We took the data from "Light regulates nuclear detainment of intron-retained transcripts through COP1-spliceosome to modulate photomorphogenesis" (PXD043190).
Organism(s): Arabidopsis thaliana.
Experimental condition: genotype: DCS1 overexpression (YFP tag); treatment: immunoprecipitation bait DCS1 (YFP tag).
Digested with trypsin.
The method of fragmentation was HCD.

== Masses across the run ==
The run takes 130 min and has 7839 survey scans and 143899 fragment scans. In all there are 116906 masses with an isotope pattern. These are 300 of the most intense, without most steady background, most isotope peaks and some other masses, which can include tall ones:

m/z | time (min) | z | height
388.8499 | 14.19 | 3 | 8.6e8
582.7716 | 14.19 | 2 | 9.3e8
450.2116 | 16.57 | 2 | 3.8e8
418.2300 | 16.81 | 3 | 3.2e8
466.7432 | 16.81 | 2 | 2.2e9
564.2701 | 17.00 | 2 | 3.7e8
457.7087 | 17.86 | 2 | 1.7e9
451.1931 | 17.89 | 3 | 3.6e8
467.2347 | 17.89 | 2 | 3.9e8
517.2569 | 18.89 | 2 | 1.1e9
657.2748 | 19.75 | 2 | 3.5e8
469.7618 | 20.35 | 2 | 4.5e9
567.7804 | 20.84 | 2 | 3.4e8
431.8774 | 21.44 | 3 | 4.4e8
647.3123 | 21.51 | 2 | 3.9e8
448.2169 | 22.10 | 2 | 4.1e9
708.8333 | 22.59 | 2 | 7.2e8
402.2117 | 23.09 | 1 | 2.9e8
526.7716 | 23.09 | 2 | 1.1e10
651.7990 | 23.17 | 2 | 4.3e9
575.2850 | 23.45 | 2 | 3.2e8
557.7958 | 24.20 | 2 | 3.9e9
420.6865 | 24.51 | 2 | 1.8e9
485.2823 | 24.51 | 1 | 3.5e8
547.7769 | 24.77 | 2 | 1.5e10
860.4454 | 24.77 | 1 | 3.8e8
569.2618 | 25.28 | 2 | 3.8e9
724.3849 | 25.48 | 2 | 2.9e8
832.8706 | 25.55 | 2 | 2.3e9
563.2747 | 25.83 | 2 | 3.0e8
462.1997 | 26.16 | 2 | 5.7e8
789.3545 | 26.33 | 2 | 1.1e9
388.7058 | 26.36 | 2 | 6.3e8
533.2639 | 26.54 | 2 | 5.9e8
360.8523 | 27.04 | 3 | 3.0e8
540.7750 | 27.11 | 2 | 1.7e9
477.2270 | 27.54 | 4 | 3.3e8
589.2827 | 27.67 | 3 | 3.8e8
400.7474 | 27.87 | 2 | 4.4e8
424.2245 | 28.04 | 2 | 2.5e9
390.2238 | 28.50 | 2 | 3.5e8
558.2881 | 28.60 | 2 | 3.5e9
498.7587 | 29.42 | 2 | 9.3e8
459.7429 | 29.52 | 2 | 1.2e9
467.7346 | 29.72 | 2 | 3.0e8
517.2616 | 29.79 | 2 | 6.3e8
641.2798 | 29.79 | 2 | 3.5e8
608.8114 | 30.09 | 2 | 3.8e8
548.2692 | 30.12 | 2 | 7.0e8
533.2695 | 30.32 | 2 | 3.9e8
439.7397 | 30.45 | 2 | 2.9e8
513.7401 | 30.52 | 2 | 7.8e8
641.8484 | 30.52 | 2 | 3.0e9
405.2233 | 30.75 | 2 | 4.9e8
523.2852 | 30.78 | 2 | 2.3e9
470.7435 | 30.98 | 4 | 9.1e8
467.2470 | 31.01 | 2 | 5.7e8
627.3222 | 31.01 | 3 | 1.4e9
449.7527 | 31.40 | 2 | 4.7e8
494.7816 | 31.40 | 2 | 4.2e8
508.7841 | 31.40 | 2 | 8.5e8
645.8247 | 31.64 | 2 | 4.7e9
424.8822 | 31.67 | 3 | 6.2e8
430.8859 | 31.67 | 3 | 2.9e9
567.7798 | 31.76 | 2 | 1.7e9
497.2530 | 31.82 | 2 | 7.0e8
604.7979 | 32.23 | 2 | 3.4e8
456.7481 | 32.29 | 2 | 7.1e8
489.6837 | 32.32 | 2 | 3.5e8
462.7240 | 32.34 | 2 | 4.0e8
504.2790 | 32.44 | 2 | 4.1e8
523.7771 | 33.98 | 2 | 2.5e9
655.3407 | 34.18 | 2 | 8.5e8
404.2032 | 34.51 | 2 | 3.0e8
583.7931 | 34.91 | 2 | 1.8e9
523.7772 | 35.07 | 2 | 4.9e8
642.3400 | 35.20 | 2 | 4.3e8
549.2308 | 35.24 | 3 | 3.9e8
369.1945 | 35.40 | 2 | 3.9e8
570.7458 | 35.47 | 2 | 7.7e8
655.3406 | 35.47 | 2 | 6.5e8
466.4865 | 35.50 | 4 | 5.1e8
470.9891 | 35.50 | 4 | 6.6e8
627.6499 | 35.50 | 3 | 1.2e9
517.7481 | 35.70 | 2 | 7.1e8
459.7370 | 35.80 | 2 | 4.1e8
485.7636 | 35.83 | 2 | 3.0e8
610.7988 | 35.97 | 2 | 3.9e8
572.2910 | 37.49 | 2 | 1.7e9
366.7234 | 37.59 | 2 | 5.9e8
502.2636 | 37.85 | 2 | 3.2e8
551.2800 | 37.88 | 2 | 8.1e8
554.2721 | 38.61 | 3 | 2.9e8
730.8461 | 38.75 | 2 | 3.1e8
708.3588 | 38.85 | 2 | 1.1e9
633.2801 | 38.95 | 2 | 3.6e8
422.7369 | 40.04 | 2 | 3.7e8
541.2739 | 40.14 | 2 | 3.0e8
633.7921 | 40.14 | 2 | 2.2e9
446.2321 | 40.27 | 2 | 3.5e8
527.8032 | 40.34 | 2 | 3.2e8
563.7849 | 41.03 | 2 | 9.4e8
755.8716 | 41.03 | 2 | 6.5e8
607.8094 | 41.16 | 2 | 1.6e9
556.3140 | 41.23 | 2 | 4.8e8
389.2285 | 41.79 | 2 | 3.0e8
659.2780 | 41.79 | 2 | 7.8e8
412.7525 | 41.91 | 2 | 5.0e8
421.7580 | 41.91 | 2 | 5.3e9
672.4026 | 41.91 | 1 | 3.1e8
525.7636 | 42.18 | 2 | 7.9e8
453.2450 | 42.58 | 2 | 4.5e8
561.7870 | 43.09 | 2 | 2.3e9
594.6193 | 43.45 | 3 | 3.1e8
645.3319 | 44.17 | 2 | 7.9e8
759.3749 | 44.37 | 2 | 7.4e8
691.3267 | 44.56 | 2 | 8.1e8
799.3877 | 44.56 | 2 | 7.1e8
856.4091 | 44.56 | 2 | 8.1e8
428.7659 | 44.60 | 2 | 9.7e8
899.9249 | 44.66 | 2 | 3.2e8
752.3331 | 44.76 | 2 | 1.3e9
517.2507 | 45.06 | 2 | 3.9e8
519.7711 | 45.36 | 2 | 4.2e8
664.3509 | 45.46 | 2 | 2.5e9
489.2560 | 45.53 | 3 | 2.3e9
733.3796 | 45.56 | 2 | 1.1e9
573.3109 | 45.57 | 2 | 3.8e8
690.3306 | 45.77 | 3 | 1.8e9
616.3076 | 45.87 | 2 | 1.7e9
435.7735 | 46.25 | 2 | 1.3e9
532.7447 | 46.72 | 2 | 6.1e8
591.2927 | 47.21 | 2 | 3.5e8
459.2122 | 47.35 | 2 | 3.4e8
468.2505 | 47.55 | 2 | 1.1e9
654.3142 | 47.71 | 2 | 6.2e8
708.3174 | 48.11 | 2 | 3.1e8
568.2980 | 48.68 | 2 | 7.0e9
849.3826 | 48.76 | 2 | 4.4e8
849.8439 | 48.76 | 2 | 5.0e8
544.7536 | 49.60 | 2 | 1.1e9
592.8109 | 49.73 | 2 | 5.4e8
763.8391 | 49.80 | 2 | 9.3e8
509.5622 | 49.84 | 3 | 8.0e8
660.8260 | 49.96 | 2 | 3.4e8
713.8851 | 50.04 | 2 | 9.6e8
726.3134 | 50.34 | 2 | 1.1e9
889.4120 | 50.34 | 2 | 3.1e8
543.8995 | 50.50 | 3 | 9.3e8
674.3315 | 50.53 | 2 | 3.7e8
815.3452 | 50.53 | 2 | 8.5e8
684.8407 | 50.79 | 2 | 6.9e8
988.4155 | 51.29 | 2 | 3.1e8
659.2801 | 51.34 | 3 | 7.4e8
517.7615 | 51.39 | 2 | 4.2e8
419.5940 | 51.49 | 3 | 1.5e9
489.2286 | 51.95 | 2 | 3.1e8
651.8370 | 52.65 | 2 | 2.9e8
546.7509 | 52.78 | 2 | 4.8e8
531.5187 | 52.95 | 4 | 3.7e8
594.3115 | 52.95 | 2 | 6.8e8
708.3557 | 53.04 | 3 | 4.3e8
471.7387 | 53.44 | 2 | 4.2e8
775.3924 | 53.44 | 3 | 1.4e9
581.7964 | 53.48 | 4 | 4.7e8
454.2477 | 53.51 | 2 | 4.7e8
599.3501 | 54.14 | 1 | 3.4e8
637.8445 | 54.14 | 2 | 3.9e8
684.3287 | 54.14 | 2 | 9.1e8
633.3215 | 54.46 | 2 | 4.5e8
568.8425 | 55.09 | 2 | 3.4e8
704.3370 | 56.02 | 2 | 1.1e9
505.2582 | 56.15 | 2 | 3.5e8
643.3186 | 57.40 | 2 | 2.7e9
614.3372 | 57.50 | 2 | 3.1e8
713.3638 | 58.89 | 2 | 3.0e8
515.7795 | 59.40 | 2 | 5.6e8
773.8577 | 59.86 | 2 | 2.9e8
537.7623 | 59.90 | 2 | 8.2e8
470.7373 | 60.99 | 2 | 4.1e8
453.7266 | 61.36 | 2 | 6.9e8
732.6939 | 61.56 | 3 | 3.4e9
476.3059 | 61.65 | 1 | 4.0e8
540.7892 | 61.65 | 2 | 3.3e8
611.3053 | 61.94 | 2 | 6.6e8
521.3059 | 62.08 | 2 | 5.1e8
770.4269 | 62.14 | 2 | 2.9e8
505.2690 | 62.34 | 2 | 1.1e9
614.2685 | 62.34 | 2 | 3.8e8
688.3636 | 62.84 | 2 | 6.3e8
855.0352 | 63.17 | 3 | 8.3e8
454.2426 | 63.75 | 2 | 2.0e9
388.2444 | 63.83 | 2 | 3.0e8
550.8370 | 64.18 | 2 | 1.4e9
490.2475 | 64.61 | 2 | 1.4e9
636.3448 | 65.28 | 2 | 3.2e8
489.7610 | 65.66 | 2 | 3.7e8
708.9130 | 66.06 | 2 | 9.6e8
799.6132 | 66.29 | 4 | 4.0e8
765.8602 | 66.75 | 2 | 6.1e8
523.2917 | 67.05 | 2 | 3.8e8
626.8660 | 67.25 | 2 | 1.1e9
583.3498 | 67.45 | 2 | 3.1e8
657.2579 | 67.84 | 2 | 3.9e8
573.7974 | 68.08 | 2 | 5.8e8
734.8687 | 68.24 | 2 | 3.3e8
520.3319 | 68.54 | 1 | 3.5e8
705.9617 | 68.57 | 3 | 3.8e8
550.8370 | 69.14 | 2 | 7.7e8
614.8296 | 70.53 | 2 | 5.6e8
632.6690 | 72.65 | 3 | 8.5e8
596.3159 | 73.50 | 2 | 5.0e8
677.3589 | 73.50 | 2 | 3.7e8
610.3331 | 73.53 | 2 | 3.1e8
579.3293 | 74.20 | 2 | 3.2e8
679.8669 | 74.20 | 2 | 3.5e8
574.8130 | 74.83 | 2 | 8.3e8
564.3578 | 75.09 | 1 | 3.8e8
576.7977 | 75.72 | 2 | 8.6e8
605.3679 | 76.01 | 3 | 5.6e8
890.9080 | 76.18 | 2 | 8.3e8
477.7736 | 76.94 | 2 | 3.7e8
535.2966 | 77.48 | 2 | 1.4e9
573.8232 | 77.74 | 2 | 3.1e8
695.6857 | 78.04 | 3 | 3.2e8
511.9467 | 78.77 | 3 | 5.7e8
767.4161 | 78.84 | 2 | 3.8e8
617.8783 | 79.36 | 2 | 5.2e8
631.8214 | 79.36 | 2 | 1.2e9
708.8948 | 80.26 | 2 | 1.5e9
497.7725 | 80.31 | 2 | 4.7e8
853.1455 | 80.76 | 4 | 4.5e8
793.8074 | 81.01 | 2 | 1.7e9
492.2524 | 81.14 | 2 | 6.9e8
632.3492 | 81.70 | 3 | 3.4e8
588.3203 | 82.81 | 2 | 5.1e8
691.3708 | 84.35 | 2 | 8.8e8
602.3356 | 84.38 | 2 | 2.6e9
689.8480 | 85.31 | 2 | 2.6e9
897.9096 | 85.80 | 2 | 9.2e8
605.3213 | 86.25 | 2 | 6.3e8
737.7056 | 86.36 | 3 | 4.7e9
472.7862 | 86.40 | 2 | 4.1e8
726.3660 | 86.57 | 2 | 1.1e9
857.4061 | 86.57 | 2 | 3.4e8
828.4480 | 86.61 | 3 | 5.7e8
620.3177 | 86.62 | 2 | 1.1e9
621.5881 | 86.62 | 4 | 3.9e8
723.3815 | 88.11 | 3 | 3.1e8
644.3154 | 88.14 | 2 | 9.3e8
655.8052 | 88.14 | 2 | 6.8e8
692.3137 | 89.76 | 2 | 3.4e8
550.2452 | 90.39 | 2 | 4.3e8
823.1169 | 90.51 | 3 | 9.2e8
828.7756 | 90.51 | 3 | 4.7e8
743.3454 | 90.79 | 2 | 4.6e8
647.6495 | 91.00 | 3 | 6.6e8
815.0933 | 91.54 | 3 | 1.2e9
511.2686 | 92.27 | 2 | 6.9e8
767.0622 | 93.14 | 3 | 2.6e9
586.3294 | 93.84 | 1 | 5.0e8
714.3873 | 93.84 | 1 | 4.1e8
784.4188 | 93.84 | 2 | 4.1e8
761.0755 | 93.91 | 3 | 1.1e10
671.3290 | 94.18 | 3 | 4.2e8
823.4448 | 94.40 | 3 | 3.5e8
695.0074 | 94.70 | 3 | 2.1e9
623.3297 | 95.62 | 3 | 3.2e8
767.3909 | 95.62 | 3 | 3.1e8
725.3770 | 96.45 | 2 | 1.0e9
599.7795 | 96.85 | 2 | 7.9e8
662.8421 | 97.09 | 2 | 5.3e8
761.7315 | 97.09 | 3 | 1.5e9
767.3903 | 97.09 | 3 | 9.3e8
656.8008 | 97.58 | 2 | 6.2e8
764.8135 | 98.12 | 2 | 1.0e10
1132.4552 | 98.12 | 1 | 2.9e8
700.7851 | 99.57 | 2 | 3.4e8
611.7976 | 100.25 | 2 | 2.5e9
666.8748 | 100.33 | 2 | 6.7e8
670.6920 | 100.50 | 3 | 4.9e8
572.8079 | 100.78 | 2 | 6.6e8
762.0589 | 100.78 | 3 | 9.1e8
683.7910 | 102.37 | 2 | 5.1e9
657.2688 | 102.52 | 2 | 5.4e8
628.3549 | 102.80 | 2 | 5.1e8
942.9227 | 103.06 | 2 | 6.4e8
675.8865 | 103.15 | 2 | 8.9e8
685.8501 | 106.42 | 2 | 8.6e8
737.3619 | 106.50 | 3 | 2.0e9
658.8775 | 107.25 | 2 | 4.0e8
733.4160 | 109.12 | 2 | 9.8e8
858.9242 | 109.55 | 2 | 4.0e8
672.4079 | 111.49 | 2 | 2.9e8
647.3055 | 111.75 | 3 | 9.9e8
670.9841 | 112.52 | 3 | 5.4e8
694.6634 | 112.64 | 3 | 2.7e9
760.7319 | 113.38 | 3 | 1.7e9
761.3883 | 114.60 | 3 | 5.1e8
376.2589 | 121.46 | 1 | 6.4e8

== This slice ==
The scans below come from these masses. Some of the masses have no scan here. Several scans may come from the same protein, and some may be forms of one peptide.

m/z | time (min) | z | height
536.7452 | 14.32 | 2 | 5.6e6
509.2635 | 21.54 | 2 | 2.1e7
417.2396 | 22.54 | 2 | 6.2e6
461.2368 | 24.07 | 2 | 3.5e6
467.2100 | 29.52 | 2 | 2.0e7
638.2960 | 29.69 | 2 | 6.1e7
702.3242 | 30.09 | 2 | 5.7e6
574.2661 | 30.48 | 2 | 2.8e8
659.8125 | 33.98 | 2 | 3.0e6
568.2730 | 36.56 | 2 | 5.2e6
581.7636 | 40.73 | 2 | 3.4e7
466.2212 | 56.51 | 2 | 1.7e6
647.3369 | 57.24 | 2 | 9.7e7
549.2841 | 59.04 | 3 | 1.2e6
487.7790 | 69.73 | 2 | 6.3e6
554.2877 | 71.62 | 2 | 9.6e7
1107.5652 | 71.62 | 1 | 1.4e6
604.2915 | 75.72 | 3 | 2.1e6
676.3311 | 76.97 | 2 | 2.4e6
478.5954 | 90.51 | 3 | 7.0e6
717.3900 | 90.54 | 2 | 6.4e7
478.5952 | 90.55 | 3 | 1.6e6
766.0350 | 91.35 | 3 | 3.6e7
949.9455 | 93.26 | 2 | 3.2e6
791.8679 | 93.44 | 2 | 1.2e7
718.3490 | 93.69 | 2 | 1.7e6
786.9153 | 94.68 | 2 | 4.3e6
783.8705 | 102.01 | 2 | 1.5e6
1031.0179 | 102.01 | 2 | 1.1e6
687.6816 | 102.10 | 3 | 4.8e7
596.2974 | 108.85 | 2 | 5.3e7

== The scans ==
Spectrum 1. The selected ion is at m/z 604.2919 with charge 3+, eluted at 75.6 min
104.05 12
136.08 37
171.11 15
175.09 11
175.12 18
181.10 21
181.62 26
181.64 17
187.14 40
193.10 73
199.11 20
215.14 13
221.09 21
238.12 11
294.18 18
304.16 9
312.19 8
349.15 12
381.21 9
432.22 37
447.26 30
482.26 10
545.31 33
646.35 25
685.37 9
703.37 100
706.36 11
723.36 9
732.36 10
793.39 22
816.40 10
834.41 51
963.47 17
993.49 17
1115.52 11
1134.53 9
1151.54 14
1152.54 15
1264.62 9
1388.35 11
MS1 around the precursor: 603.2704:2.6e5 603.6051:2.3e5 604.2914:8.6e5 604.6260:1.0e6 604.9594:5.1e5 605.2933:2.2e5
Fragment ions:
175.12 y1
304.16 y2
432.22 y3
545.31 y4
646.35 y5
703.37 y6
834.41 y7
1151.54 y10
1264.62 y11
221.09 b2
349.15 b3
685.37 y6-H2O
816.40 y7-H2O
193.10 a2
171.11 internal PT-CO
181.10 internal PT-H2O
187.14 internal TL-CO
199.11 internal PT
215.14 internal TL
294.18 internal PTL-H2O
312.19 internal PTL
104.05 imm M
136.08 imm Y
1152.54 y10 isotope
Interpretation: GYQPTLSTEMGTLQER (confidence 99%)

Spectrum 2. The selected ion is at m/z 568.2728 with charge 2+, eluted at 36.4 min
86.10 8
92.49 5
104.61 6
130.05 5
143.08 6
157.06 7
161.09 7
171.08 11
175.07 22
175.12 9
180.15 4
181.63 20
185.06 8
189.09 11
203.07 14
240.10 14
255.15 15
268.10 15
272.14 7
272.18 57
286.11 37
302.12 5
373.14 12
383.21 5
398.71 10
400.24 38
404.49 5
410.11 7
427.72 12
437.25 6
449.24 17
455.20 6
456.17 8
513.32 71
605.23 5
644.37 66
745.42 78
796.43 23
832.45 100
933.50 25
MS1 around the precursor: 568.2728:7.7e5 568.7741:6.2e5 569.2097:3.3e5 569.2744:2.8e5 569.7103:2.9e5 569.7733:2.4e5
Fragment ions:
175.12 y1
272.18 y2
400.24 y3
513.32 y4
644.37 y5
745.42 y6
832.45 y7
933.50 y8
203.07 b2
255.15 y2-NH3
383.21 y3-NH3
185.06 b2-H2O
286.11 b3-H2O
373.14 b4-H2O
175.07 a2
161.09 internal ST-CO
171.08 internal ST-H2O
189.09 internal ST
86.10 imm L/I
Interpretation: DSTSTMLQPR (confidence 99%)

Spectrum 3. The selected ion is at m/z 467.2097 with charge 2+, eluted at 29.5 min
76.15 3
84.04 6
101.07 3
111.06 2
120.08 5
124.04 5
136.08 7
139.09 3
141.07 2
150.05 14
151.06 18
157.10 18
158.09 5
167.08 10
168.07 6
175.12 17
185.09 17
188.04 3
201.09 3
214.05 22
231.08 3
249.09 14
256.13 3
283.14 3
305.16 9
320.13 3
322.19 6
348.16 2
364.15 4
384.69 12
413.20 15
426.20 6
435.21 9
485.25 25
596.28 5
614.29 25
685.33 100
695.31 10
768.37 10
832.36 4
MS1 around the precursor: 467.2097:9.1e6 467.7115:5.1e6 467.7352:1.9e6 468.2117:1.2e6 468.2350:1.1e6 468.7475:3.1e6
Fragment ions:
175.12 y1
322.19 y2
485.25 y3
614.29 y4
685.33 y5
832.36 y6
249.09 b2
320.13 b3
158.09 y1-NH3
305.16 y2-NH3
596.28 y4-H2O
768.37 y6-CH4SO
185.09 b2-CH4SO
231.08 b2-H2O
256.13 b3-CH4SO
435.21 p-CH4SO++
201.09 internal AE
364.15 internal AEY
84.04 imm E-H2O
120.08 imm F
136.08 imm Y
Interpretation: TM[Oxidation]AEYFR (confidence 99%)

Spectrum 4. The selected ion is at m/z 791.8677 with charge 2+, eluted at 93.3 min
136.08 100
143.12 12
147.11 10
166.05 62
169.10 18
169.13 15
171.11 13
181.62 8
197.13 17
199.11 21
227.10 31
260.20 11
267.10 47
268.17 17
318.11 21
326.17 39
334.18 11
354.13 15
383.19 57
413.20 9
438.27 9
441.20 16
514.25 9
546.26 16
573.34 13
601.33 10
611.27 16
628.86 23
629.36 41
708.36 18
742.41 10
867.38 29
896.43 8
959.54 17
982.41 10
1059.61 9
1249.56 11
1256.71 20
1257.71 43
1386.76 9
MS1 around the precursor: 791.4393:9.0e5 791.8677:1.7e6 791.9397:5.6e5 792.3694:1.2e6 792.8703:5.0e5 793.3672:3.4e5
Fragment ions:
166.05 y1
267.10 y2
354.13 y3
867.38 y8
982.41 y9
1249.56 y12
171.11 b2
334.18 b3
601.33 b6
143.12 a2
573.34 a6
268.17 internal PAV
326.17 internal DPL
383.19 internal PAVD
413.20 internal PLDS
441.20 internal DPLD
514.25 internal PLDST
136.08 imm Y
Interpretation: GIYPAVDPLDSTSTM[Oxidation] (confidence 99%)

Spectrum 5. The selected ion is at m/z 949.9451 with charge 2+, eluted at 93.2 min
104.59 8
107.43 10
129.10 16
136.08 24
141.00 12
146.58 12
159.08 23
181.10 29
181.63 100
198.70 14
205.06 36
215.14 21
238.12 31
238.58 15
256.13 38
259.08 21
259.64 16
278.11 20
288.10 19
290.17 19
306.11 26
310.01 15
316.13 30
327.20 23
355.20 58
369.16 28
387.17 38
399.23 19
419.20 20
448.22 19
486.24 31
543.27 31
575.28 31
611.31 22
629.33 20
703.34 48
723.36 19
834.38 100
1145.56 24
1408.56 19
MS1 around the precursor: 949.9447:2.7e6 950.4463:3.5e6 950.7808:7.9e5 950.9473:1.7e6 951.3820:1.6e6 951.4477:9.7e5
Fragment ions:
290.17 y3
316.13 b3
387.17 b4
486.24 b5
543.27 b6
834.38 b8
1145.56 b11
215.14 y2-H2O
419.20 y4-H2O
369.16 b4-H2O
238.12 internal PSA-H2O
256.13 internal PSA
288.10 internal M[Oxidation]GT-H2O
306.11 internal M[Oxidation]GT
355.20 internal PSAV
399.23 internal PTLS
448.22 internal VGYQ
575.28 internal PSAVGY
136.08 imm Y
Interpretation: MPSAVGYQPTLSTEM[Oxidation]GTL (confidence 90%)

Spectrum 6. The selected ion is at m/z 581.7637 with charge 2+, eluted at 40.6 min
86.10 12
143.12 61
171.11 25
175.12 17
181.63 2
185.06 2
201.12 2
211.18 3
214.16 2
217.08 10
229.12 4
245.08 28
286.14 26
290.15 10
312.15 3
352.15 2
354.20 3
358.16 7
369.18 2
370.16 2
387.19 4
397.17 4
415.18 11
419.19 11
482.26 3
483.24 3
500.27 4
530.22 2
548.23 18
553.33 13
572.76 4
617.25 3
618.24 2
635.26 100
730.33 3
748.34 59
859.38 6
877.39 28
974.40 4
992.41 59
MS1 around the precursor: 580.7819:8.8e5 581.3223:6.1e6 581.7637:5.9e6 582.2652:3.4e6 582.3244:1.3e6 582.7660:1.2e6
Fragment ions:
175.12 y1
290.15 y2
419.19 y3
548.23 y4
635.26 y5
748.34 y6
877.39 y7
992.41 y8
171.11 b2
286.14 b3
415.18 b4
530.22 y4-H2O
617.25 y5-H2O
618.24 y5-NH3
730.33 y6-H2O
859.38 y7-H2O
974.40 y8-H2O
397.17 b4-H2O
143.12 a2
387.19 a4
572.76 p-H2O++
201.12 internal LS
217.08 internal SE
229.12 internal LD
245.08 internal DE
358.16 internal LDE
86.10 imm L/I
Interpretation: GLDELSEEDR (confidence 99%)

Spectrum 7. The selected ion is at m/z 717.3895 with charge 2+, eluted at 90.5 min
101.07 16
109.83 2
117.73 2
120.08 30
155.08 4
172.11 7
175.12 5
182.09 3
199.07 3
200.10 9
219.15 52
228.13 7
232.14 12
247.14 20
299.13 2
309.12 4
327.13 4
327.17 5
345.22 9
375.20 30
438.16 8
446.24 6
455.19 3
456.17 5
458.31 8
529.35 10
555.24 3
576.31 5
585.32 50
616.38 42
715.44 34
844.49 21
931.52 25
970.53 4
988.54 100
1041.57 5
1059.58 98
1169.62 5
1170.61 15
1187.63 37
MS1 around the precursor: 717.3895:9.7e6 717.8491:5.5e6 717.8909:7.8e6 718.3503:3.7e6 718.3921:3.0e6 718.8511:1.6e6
Fragment ions:
175.12 y1
232.14 y2
345.22 y3
458.31 y4
529.35 y5
616.38 y6
715.44 y7
844.49 y8
931.52 y9
988.54 y10
1059.58 y11
1187.63 y12
247.14 b2
375.20 b3
446.24 b4
970.53 y10-H2O
1041.57 y11-H2O
1169.62 y12-H2O
1170.61 y12-NH3
585.32 y12-H2O++
219.15 a2
172.11 internal QA-CO
200.10 internal QA
228.13 internal VQ
101.07 imm Q
120.08 imm F
Interpretation: FVQAGSEVSALLGR (confidence 99%)

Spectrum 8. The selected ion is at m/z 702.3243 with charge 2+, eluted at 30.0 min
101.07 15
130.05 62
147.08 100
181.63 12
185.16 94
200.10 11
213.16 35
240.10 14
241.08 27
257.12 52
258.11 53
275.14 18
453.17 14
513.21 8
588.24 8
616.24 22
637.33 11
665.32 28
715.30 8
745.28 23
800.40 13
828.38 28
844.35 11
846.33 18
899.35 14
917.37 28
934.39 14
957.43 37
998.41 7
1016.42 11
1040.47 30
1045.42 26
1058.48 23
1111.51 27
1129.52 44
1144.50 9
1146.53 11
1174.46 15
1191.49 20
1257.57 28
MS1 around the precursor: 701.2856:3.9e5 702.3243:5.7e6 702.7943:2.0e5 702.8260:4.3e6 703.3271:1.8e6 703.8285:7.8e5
Fragment ions:
147.08 y1
275.14 y2
1191.49 y10
213.16 b2
665.32 b6
957.43 b8
1058.48 b9
1129.52 b10
1257.57 b11
130.05 y1-NH3
257.12 y2-H2O
258.11 y2-NH3
1174.46 y10-NH3
1040.47 b9-H2O
1111.51 b10-H2O
185.16 a2
637.33 a6
200.10 internal AQ
453.17 internal GEEH
101.07 imm Q
Interpretation: IVGEEHYETAQQ (confidence 99%)

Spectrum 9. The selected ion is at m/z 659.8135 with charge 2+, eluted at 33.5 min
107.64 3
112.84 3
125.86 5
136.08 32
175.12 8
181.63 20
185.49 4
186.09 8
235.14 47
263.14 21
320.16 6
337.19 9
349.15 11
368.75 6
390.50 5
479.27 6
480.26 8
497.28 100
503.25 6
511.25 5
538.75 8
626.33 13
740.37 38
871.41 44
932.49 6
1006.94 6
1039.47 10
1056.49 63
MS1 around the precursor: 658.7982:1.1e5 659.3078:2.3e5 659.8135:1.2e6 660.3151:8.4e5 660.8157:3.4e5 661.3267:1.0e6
Fragment ions:
175.12 y1
497.28 y5
626.33 y6
740.37 y7
871.41 y8
1056.49 y10
263.14 b2
320.16 b3
480.26 y5-NH3
1039.47 y10-NH3
235.14 a2
186.09 internal GQ
349.15 internal YGQ
136.08 imm Y
Interpretation: VYGQMNEPPGAR (confidence 99%)

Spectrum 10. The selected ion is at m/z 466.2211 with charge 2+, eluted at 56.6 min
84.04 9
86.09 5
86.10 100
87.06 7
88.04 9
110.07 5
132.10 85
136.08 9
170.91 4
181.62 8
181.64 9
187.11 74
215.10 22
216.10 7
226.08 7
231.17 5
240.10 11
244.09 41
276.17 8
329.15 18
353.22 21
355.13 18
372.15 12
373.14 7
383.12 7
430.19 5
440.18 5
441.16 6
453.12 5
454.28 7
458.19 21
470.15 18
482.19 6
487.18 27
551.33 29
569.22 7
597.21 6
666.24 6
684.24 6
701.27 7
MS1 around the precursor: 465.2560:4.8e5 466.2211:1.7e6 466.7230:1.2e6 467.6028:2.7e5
Fragment ions:
132.10 y1
231.17 y2
215.10 b2
329.15 b3
458.19 b4
701.27 b6
440.18 b4-H2O
441.16 b4-NH3
569.22 b5-NH3
684.24 b6-NH3
88.04 a1
187.11 a2
430.19 a4
216.10 internal NE-CO
226.08 internal NE-H2O
244.09 internal NE
355.13 internal EQD-H2O
372.15 internal NEQ
373.14 internal EQD
487.18 internal NEQD
84.04 imm E-H2O
86.10 imm L/I
87.06 imm N
Interpretation: DVNEQDVL (confidence 98%)

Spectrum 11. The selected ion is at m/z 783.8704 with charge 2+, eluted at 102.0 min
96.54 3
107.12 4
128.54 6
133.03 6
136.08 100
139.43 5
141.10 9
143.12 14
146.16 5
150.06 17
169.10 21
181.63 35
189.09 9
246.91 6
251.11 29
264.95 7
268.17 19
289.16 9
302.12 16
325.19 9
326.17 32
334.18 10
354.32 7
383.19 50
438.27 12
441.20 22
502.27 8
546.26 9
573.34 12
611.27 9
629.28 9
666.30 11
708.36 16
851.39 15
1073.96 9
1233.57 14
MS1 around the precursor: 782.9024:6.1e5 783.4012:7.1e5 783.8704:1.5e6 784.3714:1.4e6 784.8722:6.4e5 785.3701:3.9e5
Against scan 4, the neutral mass is about 15.99 Da lighter. Recurring here: that scan's b3. Moved by the same mass: that scan's y1 to 150.06, y2 to 251.11, y8 to 851.39, y12 to 1233.57.
Fragment ions:
150.06 y1
251.11 y2
851.39 y8
1233.57 y12
334.18 b3
502.27 b5
143.12 a2
268.17 internal PAV
326.17 internal DPL
383.19 internal PAVD
441.20 internal DPLD
136.08 imm Y
Interpretation: GIYPAVDPLDSTSTM (confidence 85%)

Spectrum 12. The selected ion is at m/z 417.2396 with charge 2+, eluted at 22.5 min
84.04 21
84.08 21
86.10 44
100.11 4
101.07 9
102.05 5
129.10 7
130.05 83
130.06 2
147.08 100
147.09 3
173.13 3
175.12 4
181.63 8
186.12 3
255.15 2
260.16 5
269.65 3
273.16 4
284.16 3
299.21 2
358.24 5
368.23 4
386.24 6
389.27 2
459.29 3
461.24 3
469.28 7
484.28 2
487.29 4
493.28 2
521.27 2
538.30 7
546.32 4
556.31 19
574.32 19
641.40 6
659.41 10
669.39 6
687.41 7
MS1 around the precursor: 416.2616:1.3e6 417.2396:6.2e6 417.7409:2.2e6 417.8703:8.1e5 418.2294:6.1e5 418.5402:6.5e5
Fragment ions:
147.08 y1
260.16 y2
186.12 b2
273.16 b3
386.24 b4
487.29 b5
574.32 b6
687.41 b7
130.05 y1-NH3
255.15 b3-H2O
368.23 b4-H2O
469.28 b5-H2O
556.31 b6-H2O
669.39 b7-H2O
358.24 a4
459.29 a5
546.32 a6
659.41 a7
84.04 imm Q-NH3
84.08 imm K-NH3
86.10 imm L/I
101.07 imm Q
Interpretation: KGSITSIQ (confidence 99%)

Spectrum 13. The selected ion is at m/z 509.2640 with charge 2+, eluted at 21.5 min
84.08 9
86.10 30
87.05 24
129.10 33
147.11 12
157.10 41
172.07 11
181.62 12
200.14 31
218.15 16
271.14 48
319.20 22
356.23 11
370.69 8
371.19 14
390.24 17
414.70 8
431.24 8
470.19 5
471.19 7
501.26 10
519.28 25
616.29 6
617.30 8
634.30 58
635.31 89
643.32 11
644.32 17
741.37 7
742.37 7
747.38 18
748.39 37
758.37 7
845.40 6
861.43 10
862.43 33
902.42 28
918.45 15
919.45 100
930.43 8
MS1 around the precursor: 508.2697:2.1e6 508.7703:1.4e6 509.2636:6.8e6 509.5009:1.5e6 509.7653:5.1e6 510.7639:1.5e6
Fragment ions:
147.11 y1
218.15 y2
319.20 y3
390.24 y4
519.28 y5
634.30 y6
747.38 y7
861.43 y8
918.45 y9
157.10 b2
271.14 b3
200.14 y2-H2O
501.26 y5-H2O
616.29 y6-H2O
129.10 a2
172.07 internal GN
84.08 imm K-NH3
86.10 imm L/I
87.05 imm N
Interpretation: VGNIDEATAK (confidence 99%)

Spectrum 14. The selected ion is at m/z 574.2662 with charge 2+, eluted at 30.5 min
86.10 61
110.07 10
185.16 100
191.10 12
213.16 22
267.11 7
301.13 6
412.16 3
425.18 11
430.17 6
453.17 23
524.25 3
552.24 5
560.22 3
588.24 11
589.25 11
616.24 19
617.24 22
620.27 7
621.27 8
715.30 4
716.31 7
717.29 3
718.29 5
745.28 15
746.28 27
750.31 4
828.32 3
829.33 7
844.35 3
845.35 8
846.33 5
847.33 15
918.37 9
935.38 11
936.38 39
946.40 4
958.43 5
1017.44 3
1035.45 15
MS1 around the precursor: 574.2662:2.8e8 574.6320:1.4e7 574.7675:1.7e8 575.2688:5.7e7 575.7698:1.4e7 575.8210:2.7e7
Fragment ions:
191.10 y2
620.27 y5
935.38 y8
213.16 b2
185.16 a2
267.11 internal EH
301.13 internal HY
412.16 internal EHY-H2O
430.17 internal EHY
453.17 internal GEEH
86.10 imm L/I
110.07 imm H
Interpretation: IVGEEHYETA (confidence 35%)

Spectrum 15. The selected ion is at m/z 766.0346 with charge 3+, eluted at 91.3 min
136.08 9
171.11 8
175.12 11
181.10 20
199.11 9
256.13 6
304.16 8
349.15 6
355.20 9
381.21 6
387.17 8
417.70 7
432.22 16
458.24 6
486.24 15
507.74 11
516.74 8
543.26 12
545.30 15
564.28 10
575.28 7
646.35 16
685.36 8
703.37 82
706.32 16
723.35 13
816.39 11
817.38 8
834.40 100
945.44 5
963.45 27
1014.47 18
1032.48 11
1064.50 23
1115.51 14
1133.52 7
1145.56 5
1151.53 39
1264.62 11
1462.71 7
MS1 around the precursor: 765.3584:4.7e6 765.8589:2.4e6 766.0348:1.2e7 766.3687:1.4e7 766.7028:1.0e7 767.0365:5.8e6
Compared with scan 1, the neutral mass is about 485.23 Da heavier. Recurring here: that scan's y1, y2, y3, y4, y5, y6, y10 and y11. Shifted by that mass: that scan's b2 to 706.32 (b7 here).
Fragment ions:
175.12 y1
304.16 y2
432.22 y3
545.30 y4
646.35 y5
703.37 y6
963.45 y8
1064.50 y9
1151.53 y10
1264.62 y11
387.17 b4
486.24 b5
543.26 b6
706.32 b7
1032.48 b10
1145.56 b11
685.36 y6-H2O
945.44 y8-H2O
1133.52 y10-H2O
723.35 y13-NH3++
1014.47 b10-H2O
458.24 a5
171.11 internal AV
181.10 internal PT-H2O
199.11 internal PT
256.13 internal PSA
349.15 internal GYQ
355.20 internal PSAV
575.28 internal PSAVGY
136.08 imm Y
Interpretation: MPSAVGYQPTLSTEMGTLQER (confidence 99%)

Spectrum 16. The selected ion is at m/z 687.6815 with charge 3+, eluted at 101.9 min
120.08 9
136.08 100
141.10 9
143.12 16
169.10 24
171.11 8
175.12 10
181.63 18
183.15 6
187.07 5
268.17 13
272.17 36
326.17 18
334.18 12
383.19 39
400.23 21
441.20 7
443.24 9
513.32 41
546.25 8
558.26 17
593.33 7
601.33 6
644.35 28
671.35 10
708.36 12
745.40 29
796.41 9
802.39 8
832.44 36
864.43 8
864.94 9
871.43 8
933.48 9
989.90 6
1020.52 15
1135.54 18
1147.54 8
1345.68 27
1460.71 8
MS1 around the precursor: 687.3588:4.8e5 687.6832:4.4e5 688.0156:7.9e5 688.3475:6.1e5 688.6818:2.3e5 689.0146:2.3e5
Compared with scan 11, the neutral mass is about 494.30 Da heavier. Recurring here: scan 11's b3. Shifted by that mass: that scan's y1 to 644.35 (y5 here), y2 to 745.40 (y6 here), y8 to 1345.68 (y12 here).
Fragment ions:
175.12 y1
272.17 y2
400.23 y3
513.32 y4
644.35 y5
745.40 y6
832.44 y7
933.48 y8
1020.52 y9
1135.54 y10
1345.68 y12
1460.71 y13
864.43 y16++
171.11 b2
334.18 b3
601.33 b6
143.12 a2
141.10 internal PA-CO
169.10 internal PA
268.17 internal PAV
326.17 internal DPL
383.19 internal PAVD
441.20 internal DPLD
593.33 internal PAVDPL
136.08 imm Y
Interpretation: GIYPAVDPLDSTSTMLQPR (confidence 99%)

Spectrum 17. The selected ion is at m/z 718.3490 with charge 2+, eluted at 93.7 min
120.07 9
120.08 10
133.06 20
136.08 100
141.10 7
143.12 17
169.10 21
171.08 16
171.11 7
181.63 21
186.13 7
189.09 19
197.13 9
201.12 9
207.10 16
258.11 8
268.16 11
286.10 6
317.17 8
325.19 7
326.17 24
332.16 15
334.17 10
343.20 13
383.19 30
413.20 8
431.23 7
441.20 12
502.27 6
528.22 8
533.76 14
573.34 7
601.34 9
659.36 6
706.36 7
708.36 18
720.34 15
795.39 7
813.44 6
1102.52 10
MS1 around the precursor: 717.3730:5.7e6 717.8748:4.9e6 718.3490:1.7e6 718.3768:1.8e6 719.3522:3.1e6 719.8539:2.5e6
Compared with scan 11, this peptide measures about 131.04 Da lighter. The peaks in common include that scan's b3 and b5. Moved by the same mass: scan 11's y2 to 120.07 (y1 here), y8 to 720.34 (y7 here), y12 to 1102.52 (y11 here).
Fragment ions:
120.07 y1
207.10 y2
720.34 y7
1102.52 y11
171.11 b2
334.17 b3
431.23 b4
502.27 b5
601.34 b6
189.09 y2-H2O
795.39 b8-H2O
143.12 a2
573.34 a6
141.10 internal PA-CO
169.10 internal PA
268.16 internal PAV
326.17 internal DPL
332.16 internal YPA
383.19 internal PAVD
413.20 internal PLDS
441.20 internal DPLD
136.08 imm Y
Interpretation: GIYPAVDPLDSTST (confidence 99%)

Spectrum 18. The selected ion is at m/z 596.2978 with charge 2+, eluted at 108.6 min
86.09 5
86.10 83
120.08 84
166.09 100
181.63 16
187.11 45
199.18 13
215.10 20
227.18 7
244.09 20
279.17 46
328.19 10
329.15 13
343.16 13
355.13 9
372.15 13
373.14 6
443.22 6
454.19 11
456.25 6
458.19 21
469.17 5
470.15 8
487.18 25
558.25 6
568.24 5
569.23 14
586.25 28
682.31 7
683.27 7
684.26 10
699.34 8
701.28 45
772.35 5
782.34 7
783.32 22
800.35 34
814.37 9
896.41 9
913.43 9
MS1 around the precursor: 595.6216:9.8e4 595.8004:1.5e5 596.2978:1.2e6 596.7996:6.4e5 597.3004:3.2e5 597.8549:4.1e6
Against scan 10, this peptide measures about 260.15 Da heavier. Shared peaks include scan 10's b2, b3, b4 and b6.
Fragment ions:
166.09 y1
279.17 y2
215.10 b2
329.15 b3
458.19 b4
586.25 b5
701.28 b6
800.35 b7
913.43 b8
568.24 b5-H2O
569.23 b5-NH3
683.27 b6-H2O
684.26 b6-NH3
782.34 b7-H2O
783.32 b7-NH3
896.41 b8-NH3
187.11 a2
772.35 a7
199.18 internal LL-CO
227.18 internal LL
244.09 internal NE
328.19 internal DVL
343.16 internal VNE
355.13 internal EQD-H2O
372.15 internal NEQ
373.14 internal EQD
456.25 internal QDVL
487.18 internal NEQD
86.10 imm L/I
120.08 imm F
Interpretation: DVNEQDVLLF (confidence 99%)

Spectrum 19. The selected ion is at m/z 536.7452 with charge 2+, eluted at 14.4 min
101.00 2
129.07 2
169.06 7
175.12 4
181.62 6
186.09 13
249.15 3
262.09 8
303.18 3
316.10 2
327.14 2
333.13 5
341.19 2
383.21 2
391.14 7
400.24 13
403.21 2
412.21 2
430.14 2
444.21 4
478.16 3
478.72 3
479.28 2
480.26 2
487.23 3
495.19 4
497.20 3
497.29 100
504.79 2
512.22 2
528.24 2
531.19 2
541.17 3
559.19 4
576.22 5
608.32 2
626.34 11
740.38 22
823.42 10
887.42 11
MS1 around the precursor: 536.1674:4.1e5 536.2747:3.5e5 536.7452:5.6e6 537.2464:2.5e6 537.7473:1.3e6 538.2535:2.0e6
Relative to scan 9, the neutral mass is about 246.14 Da lighter. The peaks in common include scan 9's y1, y5, y6 and y7.
Fragment ions:
175.12 y1
303.18 y3
400.24 y4
497.29 y5
249.15 y5++
626.34 y6
740.38 y7
887.42 y8
444.21 y8++
186.09 b2
333.13 b3
576.22 b5
383.21 y4-NH3
480.26 y5-NH3
608.32 y6-H2O
823.42 y8-CH4SO
169.06 b2-NH3
316.10 b3-NH3
430.14 b4-NH3
512.22 b5-CH4SO
559.19 b5-NH3
528.24 p-NH3++
129.07 internal GA
262.09 internal M[Oxidation]N
391.14 internal M[Oxidation]NE
Interpretation: GQM[Oxidation]NEPPGAR (confidence 99%)

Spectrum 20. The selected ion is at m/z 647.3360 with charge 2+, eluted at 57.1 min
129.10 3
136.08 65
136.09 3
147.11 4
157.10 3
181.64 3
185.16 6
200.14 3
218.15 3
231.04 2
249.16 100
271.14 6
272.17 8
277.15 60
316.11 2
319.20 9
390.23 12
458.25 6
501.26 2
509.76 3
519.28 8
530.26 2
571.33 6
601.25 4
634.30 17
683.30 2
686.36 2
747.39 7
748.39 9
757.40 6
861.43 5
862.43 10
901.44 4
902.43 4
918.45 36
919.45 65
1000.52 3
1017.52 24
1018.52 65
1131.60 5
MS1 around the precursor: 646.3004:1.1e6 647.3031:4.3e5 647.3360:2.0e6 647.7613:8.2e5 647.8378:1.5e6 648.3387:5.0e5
Compared with scan 13, the neutral mass is about 276.14 Da heavier. The peaks in common include that scan's y2, y3, y4, y5, y6, y7, y8 and y9.
Fragment ions:
147.11 y1
218.15 y2
319.20 y3
390.23 y4
519.28 y5
634.30 y6
747.39 y7
861.43 y8
918.45 y9
1017.52 y10
277.15 b2
129.10 y1-H2O
200.14 y2-H2O
530.26 b5-NH3
249.16 a2
157.10 internal VG
271.14 internal VGN
316.11 internal DEA
136.08 imm Y
Interpretation: YLVGNIDEATAK (confidence 99%)

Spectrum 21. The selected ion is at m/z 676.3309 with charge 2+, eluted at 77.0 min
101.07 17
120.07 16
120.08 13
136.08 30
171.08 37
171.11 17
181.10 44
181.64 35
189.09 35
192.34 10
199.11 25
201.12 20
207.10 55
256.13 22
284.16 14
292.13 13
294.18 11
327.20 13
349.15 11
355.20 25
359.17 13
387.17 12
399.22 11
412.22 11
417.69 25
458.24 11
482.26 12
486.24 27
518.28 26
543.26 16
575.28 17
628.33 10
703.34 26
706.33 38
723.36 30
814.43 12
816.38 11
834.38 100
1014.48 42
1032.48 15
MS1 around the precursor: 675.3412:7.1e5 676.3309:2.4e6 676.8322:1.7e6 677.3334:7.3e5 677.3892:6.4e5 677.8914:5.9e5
Relative to scan 15, the neutral mass is about 944.43 Da lighter. The peaks in common include scan 15's b4, b5, b6, b7 and b10. Shifted by that mass: scan 15's y9 to 120.07 (y1 here), y10 to 207.10 (y2 here).
Fragment ions:
120.07 y1
207.10 y2
518.28 y5
387.17 b4
486.24 b5
543.26 b6
706.33 b7
834.38 b8
1032.48 b10
189.09 y2-H2O
628.33 y6-H2O
1014.48 b10-H2O
359.17 a4
458.24 a5
171.11 internal AV
181.10 internal PT-H2O
199.11 internal PT
201.12 internal LS
256.13 internal PSA
292.13 internal YQ
349.15 internal GYQ
355.20 internal PSAV
412.22 internal PSAVG
575.28 internal PSAVGY
101.07 imm Q
136.08 imm Y
Interpretation: MPSAVGYQPTLST (confidence 99%)

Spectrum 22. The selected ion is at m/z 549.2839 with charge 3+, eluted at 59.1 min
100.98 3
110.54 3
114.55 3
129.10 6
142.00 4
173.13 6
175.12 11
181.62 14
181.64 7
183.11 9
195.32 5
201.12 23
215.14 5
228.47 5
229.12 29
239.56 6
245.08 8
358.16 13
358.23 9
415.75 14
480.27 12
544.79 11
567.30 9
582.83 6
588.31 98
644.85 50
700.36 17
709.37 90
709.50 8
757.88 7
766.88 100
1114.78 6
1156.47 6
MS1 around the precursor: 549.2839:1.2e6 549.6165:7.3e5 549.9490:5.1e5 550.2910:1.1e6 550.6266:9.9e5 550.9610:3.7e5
Fragment ions:
175.12 y1
358.23 y6++
415.75 y7++
480.27 y8++
544.79 y9++
588.31 y10++
644.85 y11++
709.37 y12++
766.88 y13++
229.12 b2
358.16 b3
700.36 y12-H2O++
757.88 y13-H2O++
201.12 a2
215.14 internal LT
245.08 internal DE
Interpretation: LDELSEEDRLTVAR (confidence 99%)

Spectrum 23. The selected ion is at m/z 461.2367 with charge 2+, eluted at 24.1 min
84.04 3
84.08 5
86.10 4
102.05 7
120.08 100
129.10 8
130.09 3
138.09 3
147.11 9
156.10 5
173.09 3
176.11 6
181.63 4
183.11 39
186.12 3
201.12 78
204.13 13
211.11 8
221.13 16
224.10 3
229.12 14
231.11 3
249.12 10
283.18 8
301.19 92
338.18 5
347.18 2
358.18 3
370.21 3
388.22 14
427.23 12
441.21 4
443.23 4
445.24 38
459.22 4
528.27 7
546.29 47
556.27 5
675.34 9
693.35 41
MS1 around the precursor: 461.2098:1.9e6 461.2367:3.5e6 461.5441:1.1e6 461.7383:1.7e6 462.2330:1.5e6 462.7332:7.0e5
Fragment ions:
147.11 y1
204.13 y2
301.19 y3
388.22 y4
445.24 y5
546.29 y6
693.35 y7
347.18 y7++
229.12 b2
129.10 y1-H2O
130.09 y1-NH3
186.12 y2-H2O
283.18 y3-H2O
370.21 y4-H2O
427.23 y5-H2O
528.27 y6-H2O
675.34 y7-H2O
338.18 y7-H2O++
211.11 b2-H2O
358.18 b3-H2O
459.22 b4-H2O
102.05 a1
201.12 a2
221.13 internal FT-CO
231.11 internal FT-H2O
249.12 internal FT
84.04 imm E-H2O
84.08 imm K-NH3
120.08 imm F
Interpretation: EVFTGSPGK (confidence 99%)

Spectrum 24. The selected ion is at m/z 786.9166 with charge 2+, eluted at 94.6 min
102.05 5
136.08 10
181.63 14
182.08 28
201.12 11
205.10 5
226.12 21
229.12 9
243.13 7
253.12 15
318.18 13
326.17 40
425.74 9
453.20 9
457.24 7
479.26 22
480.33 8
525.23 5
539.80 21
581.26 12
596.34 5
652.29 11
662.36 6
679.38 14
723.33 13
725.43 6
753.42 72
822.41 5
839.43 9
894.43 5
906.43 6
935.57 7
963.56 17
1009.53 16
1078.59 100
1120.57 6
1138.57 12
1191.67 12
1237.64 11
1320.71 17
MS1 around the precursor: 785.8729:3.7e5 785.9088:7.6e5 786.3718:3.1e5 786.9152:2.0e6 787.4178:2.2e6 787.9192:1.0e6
Fragment ions:
182.08 y1
253.12 y2
480.33 b4
753.42 b7
425.74 b8++
963.56 b9
1078.59 b10
539.80 b10++
1191.67 b11
596.34 b11++
1320.71 b12
725.43 a7
935.57 a9
201.12 internal IS
229.12 internal LD
243.13 internal IE
326.17 internal PLD
102.05 imm E
136.08 imm Y
Interpretation: RPIISGEPLDIEAY (confidence 99%)

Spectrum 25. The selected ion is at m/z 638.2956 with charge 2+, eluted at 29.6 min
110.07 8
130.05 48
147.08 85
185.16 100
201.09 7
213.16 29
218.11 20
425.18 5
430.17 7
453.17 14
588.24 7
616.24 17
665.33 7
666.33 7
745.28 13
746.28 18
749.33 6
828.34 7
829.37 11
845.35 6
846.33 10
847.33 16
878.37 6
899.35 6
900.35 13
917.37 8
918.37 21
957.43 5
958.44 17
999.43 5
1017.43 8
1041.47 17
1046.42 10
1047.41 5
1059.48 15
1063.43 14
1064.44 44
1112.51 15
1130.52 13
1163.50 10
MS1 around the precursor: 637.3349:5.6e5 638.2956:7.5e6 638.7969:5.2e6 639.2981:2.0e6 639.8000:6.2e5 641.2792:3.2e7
Against scan 8, the neutral mass is about 128.06 Da lighter. Recurring here: that scan's b2, b6, b8 and y1. Moved by the same mass: scan 8's y10 to 1063.43 (y9 here).
Fragment ions:
147.08 y1
218.11 y2
1063.43 y9
213.16 b2
665.33 b6
957.43 b8
130.05 y1-NH3
201.09 y2-NH3
185.16 a2
430.17 internal EHY
453.17 internal GEEH
110.07 imm H
Interpretation: IVGEEHYETAQ (confidence 99%)

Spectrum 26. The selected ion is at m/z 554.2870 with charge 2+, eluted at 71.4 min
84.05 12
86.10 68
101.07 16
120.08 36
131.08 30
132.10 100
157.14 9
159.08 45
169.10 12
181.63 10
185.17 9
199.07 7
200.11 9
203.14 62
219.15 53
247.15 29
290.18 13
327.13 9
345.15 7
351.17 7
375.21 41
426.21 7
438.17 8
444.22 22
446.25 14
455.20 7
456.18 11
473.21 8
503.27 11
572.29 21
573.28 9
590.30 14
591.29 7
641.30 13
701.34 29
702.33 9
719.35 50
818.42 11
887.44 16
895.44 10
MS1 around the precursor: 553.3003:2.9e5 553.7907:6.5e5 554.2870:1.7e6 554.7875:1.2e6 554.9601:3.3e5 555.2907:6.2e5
Compared with scan 7, the neutral mass is about 326.20 Da lighter. Shared peaks include scan 7's b2, b3 and b4. Shifted by that mass: that scan's y4 to 132.10 (y1 here), y5 to 203.14 (y2 here), y6 to 290.18 (y3 here).
Fragment ions:
132.10 y1
203.14 y2
290.18 y3
247.15 b2
375.21 b3
446.25 b4
503.27 b5
590.30 b6
719.35 b7
818.42 b8
572.29 b6-H2O
573.28 b6-NH3
701.34 b7-H2O
702.33 b7-NH3
887.44 b9-H2O
219.15 a2
131.08 internal SA-CO
159.08 internal SA
200.11 internal QA
345.15 internal AGSE
84.05 imm E-H2O
86.10 imm L/I
101.07 imm Q
120.08 imm F
Interpretation: FVQAGSEVSAL (confidence 99%)

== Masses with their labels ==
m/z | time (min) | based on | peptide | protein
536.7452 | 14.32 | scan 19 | GQM[Oxidation]NEPPGAR | atpB (or a close relative)
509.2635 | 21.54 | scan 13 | VGNIDEATAK | atpB
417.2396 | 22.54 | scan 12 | KGSITSIQ | atpB
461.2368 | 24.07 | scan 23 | EVFTGSPGK | atpB
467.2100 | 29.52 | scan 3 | TM[Oxidation]AEYFR | atpB
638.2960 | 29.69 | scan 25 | IVGEEHYETAQ | atpB
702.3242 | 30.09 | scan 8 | IVGEEHYETAQQ | atpB
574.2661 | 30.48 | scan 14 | IVGEEHYETA (only a guess) | atpB, if the peptide is right
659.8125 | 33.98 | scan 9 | VYGQMNEPPGAR | atpB (or a close relative)
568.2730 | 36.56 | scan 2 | DSTSTMLQPR | atpB
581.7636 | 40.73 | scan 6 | GLDELSEEDR | atpB
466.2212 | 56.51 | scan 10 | DVNEQDVL | atpB
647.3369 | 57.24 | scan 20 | YLVGNIDEATAK | atpB
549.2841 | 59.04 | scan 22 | LDELSEEDRLTVAR | atpB
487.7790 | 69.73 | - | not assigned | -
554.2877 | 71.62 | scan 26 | FVQAGSEVSAL | atpB
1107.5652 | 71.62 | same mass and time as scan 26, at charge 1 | FVQAGSEVSAL | atpB
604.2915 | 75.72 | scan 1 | GYQPTLSTEMGTLQER | atpB
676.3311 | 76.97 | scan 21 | MPSAVGYQPTLST | atpB
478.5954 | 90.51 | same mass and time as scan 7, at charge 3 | FVQAGSEVSALLGR | atpB
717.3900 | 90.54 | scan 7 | FVQAGSEVSALLGR | atpB
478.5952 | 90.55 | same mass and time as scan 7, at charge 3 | FVQAGSEVSALLGR | atpB
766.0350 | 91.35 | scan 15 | MPSAVGYQPTLSTEMGTLQER | atpB
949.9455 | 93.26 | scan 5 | MPSAVGYQPTLSTEM[Oxidation]GTL | atpB
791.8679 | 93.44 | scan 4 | GIYPAVDPLDSTSTM[Oxidation] | atpB
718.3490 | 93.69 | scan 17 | GIYPAVDPLDSTST | atpB
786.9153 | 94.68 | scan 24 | RPIISGEPLDIEAY | CSN1
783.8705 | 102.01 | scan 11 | GIYPAVDPLDSTSTM | atpB
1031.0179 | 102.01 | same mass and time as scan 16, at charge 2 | GIYPAVDPLDSTSTMLQPR | atpB
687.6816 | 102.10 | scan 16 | GIYPAVDPLDSTSTMLQPR | atpB
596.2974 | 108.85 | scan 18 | DVNEQDVLLF | atpB

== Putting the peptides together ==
- Scans 1, 2, 3, 4, 5, 6, 7, 8, 9, 10, 11, 12, 13, 15, 16, 17, 18, 19, 20, 21, 22, 23, 25 and 26: 23 peptides of ATP synthase subunit beta, chloroplastic (atpB, P19366). These scans cover residues 235-246, 255-271, 278-312, 318-325, 360-390, 409-423, 439-447 and 475-486 of its 498 residues. 2 of the peptides could also come from a close relative. Scan 14 may belong here too.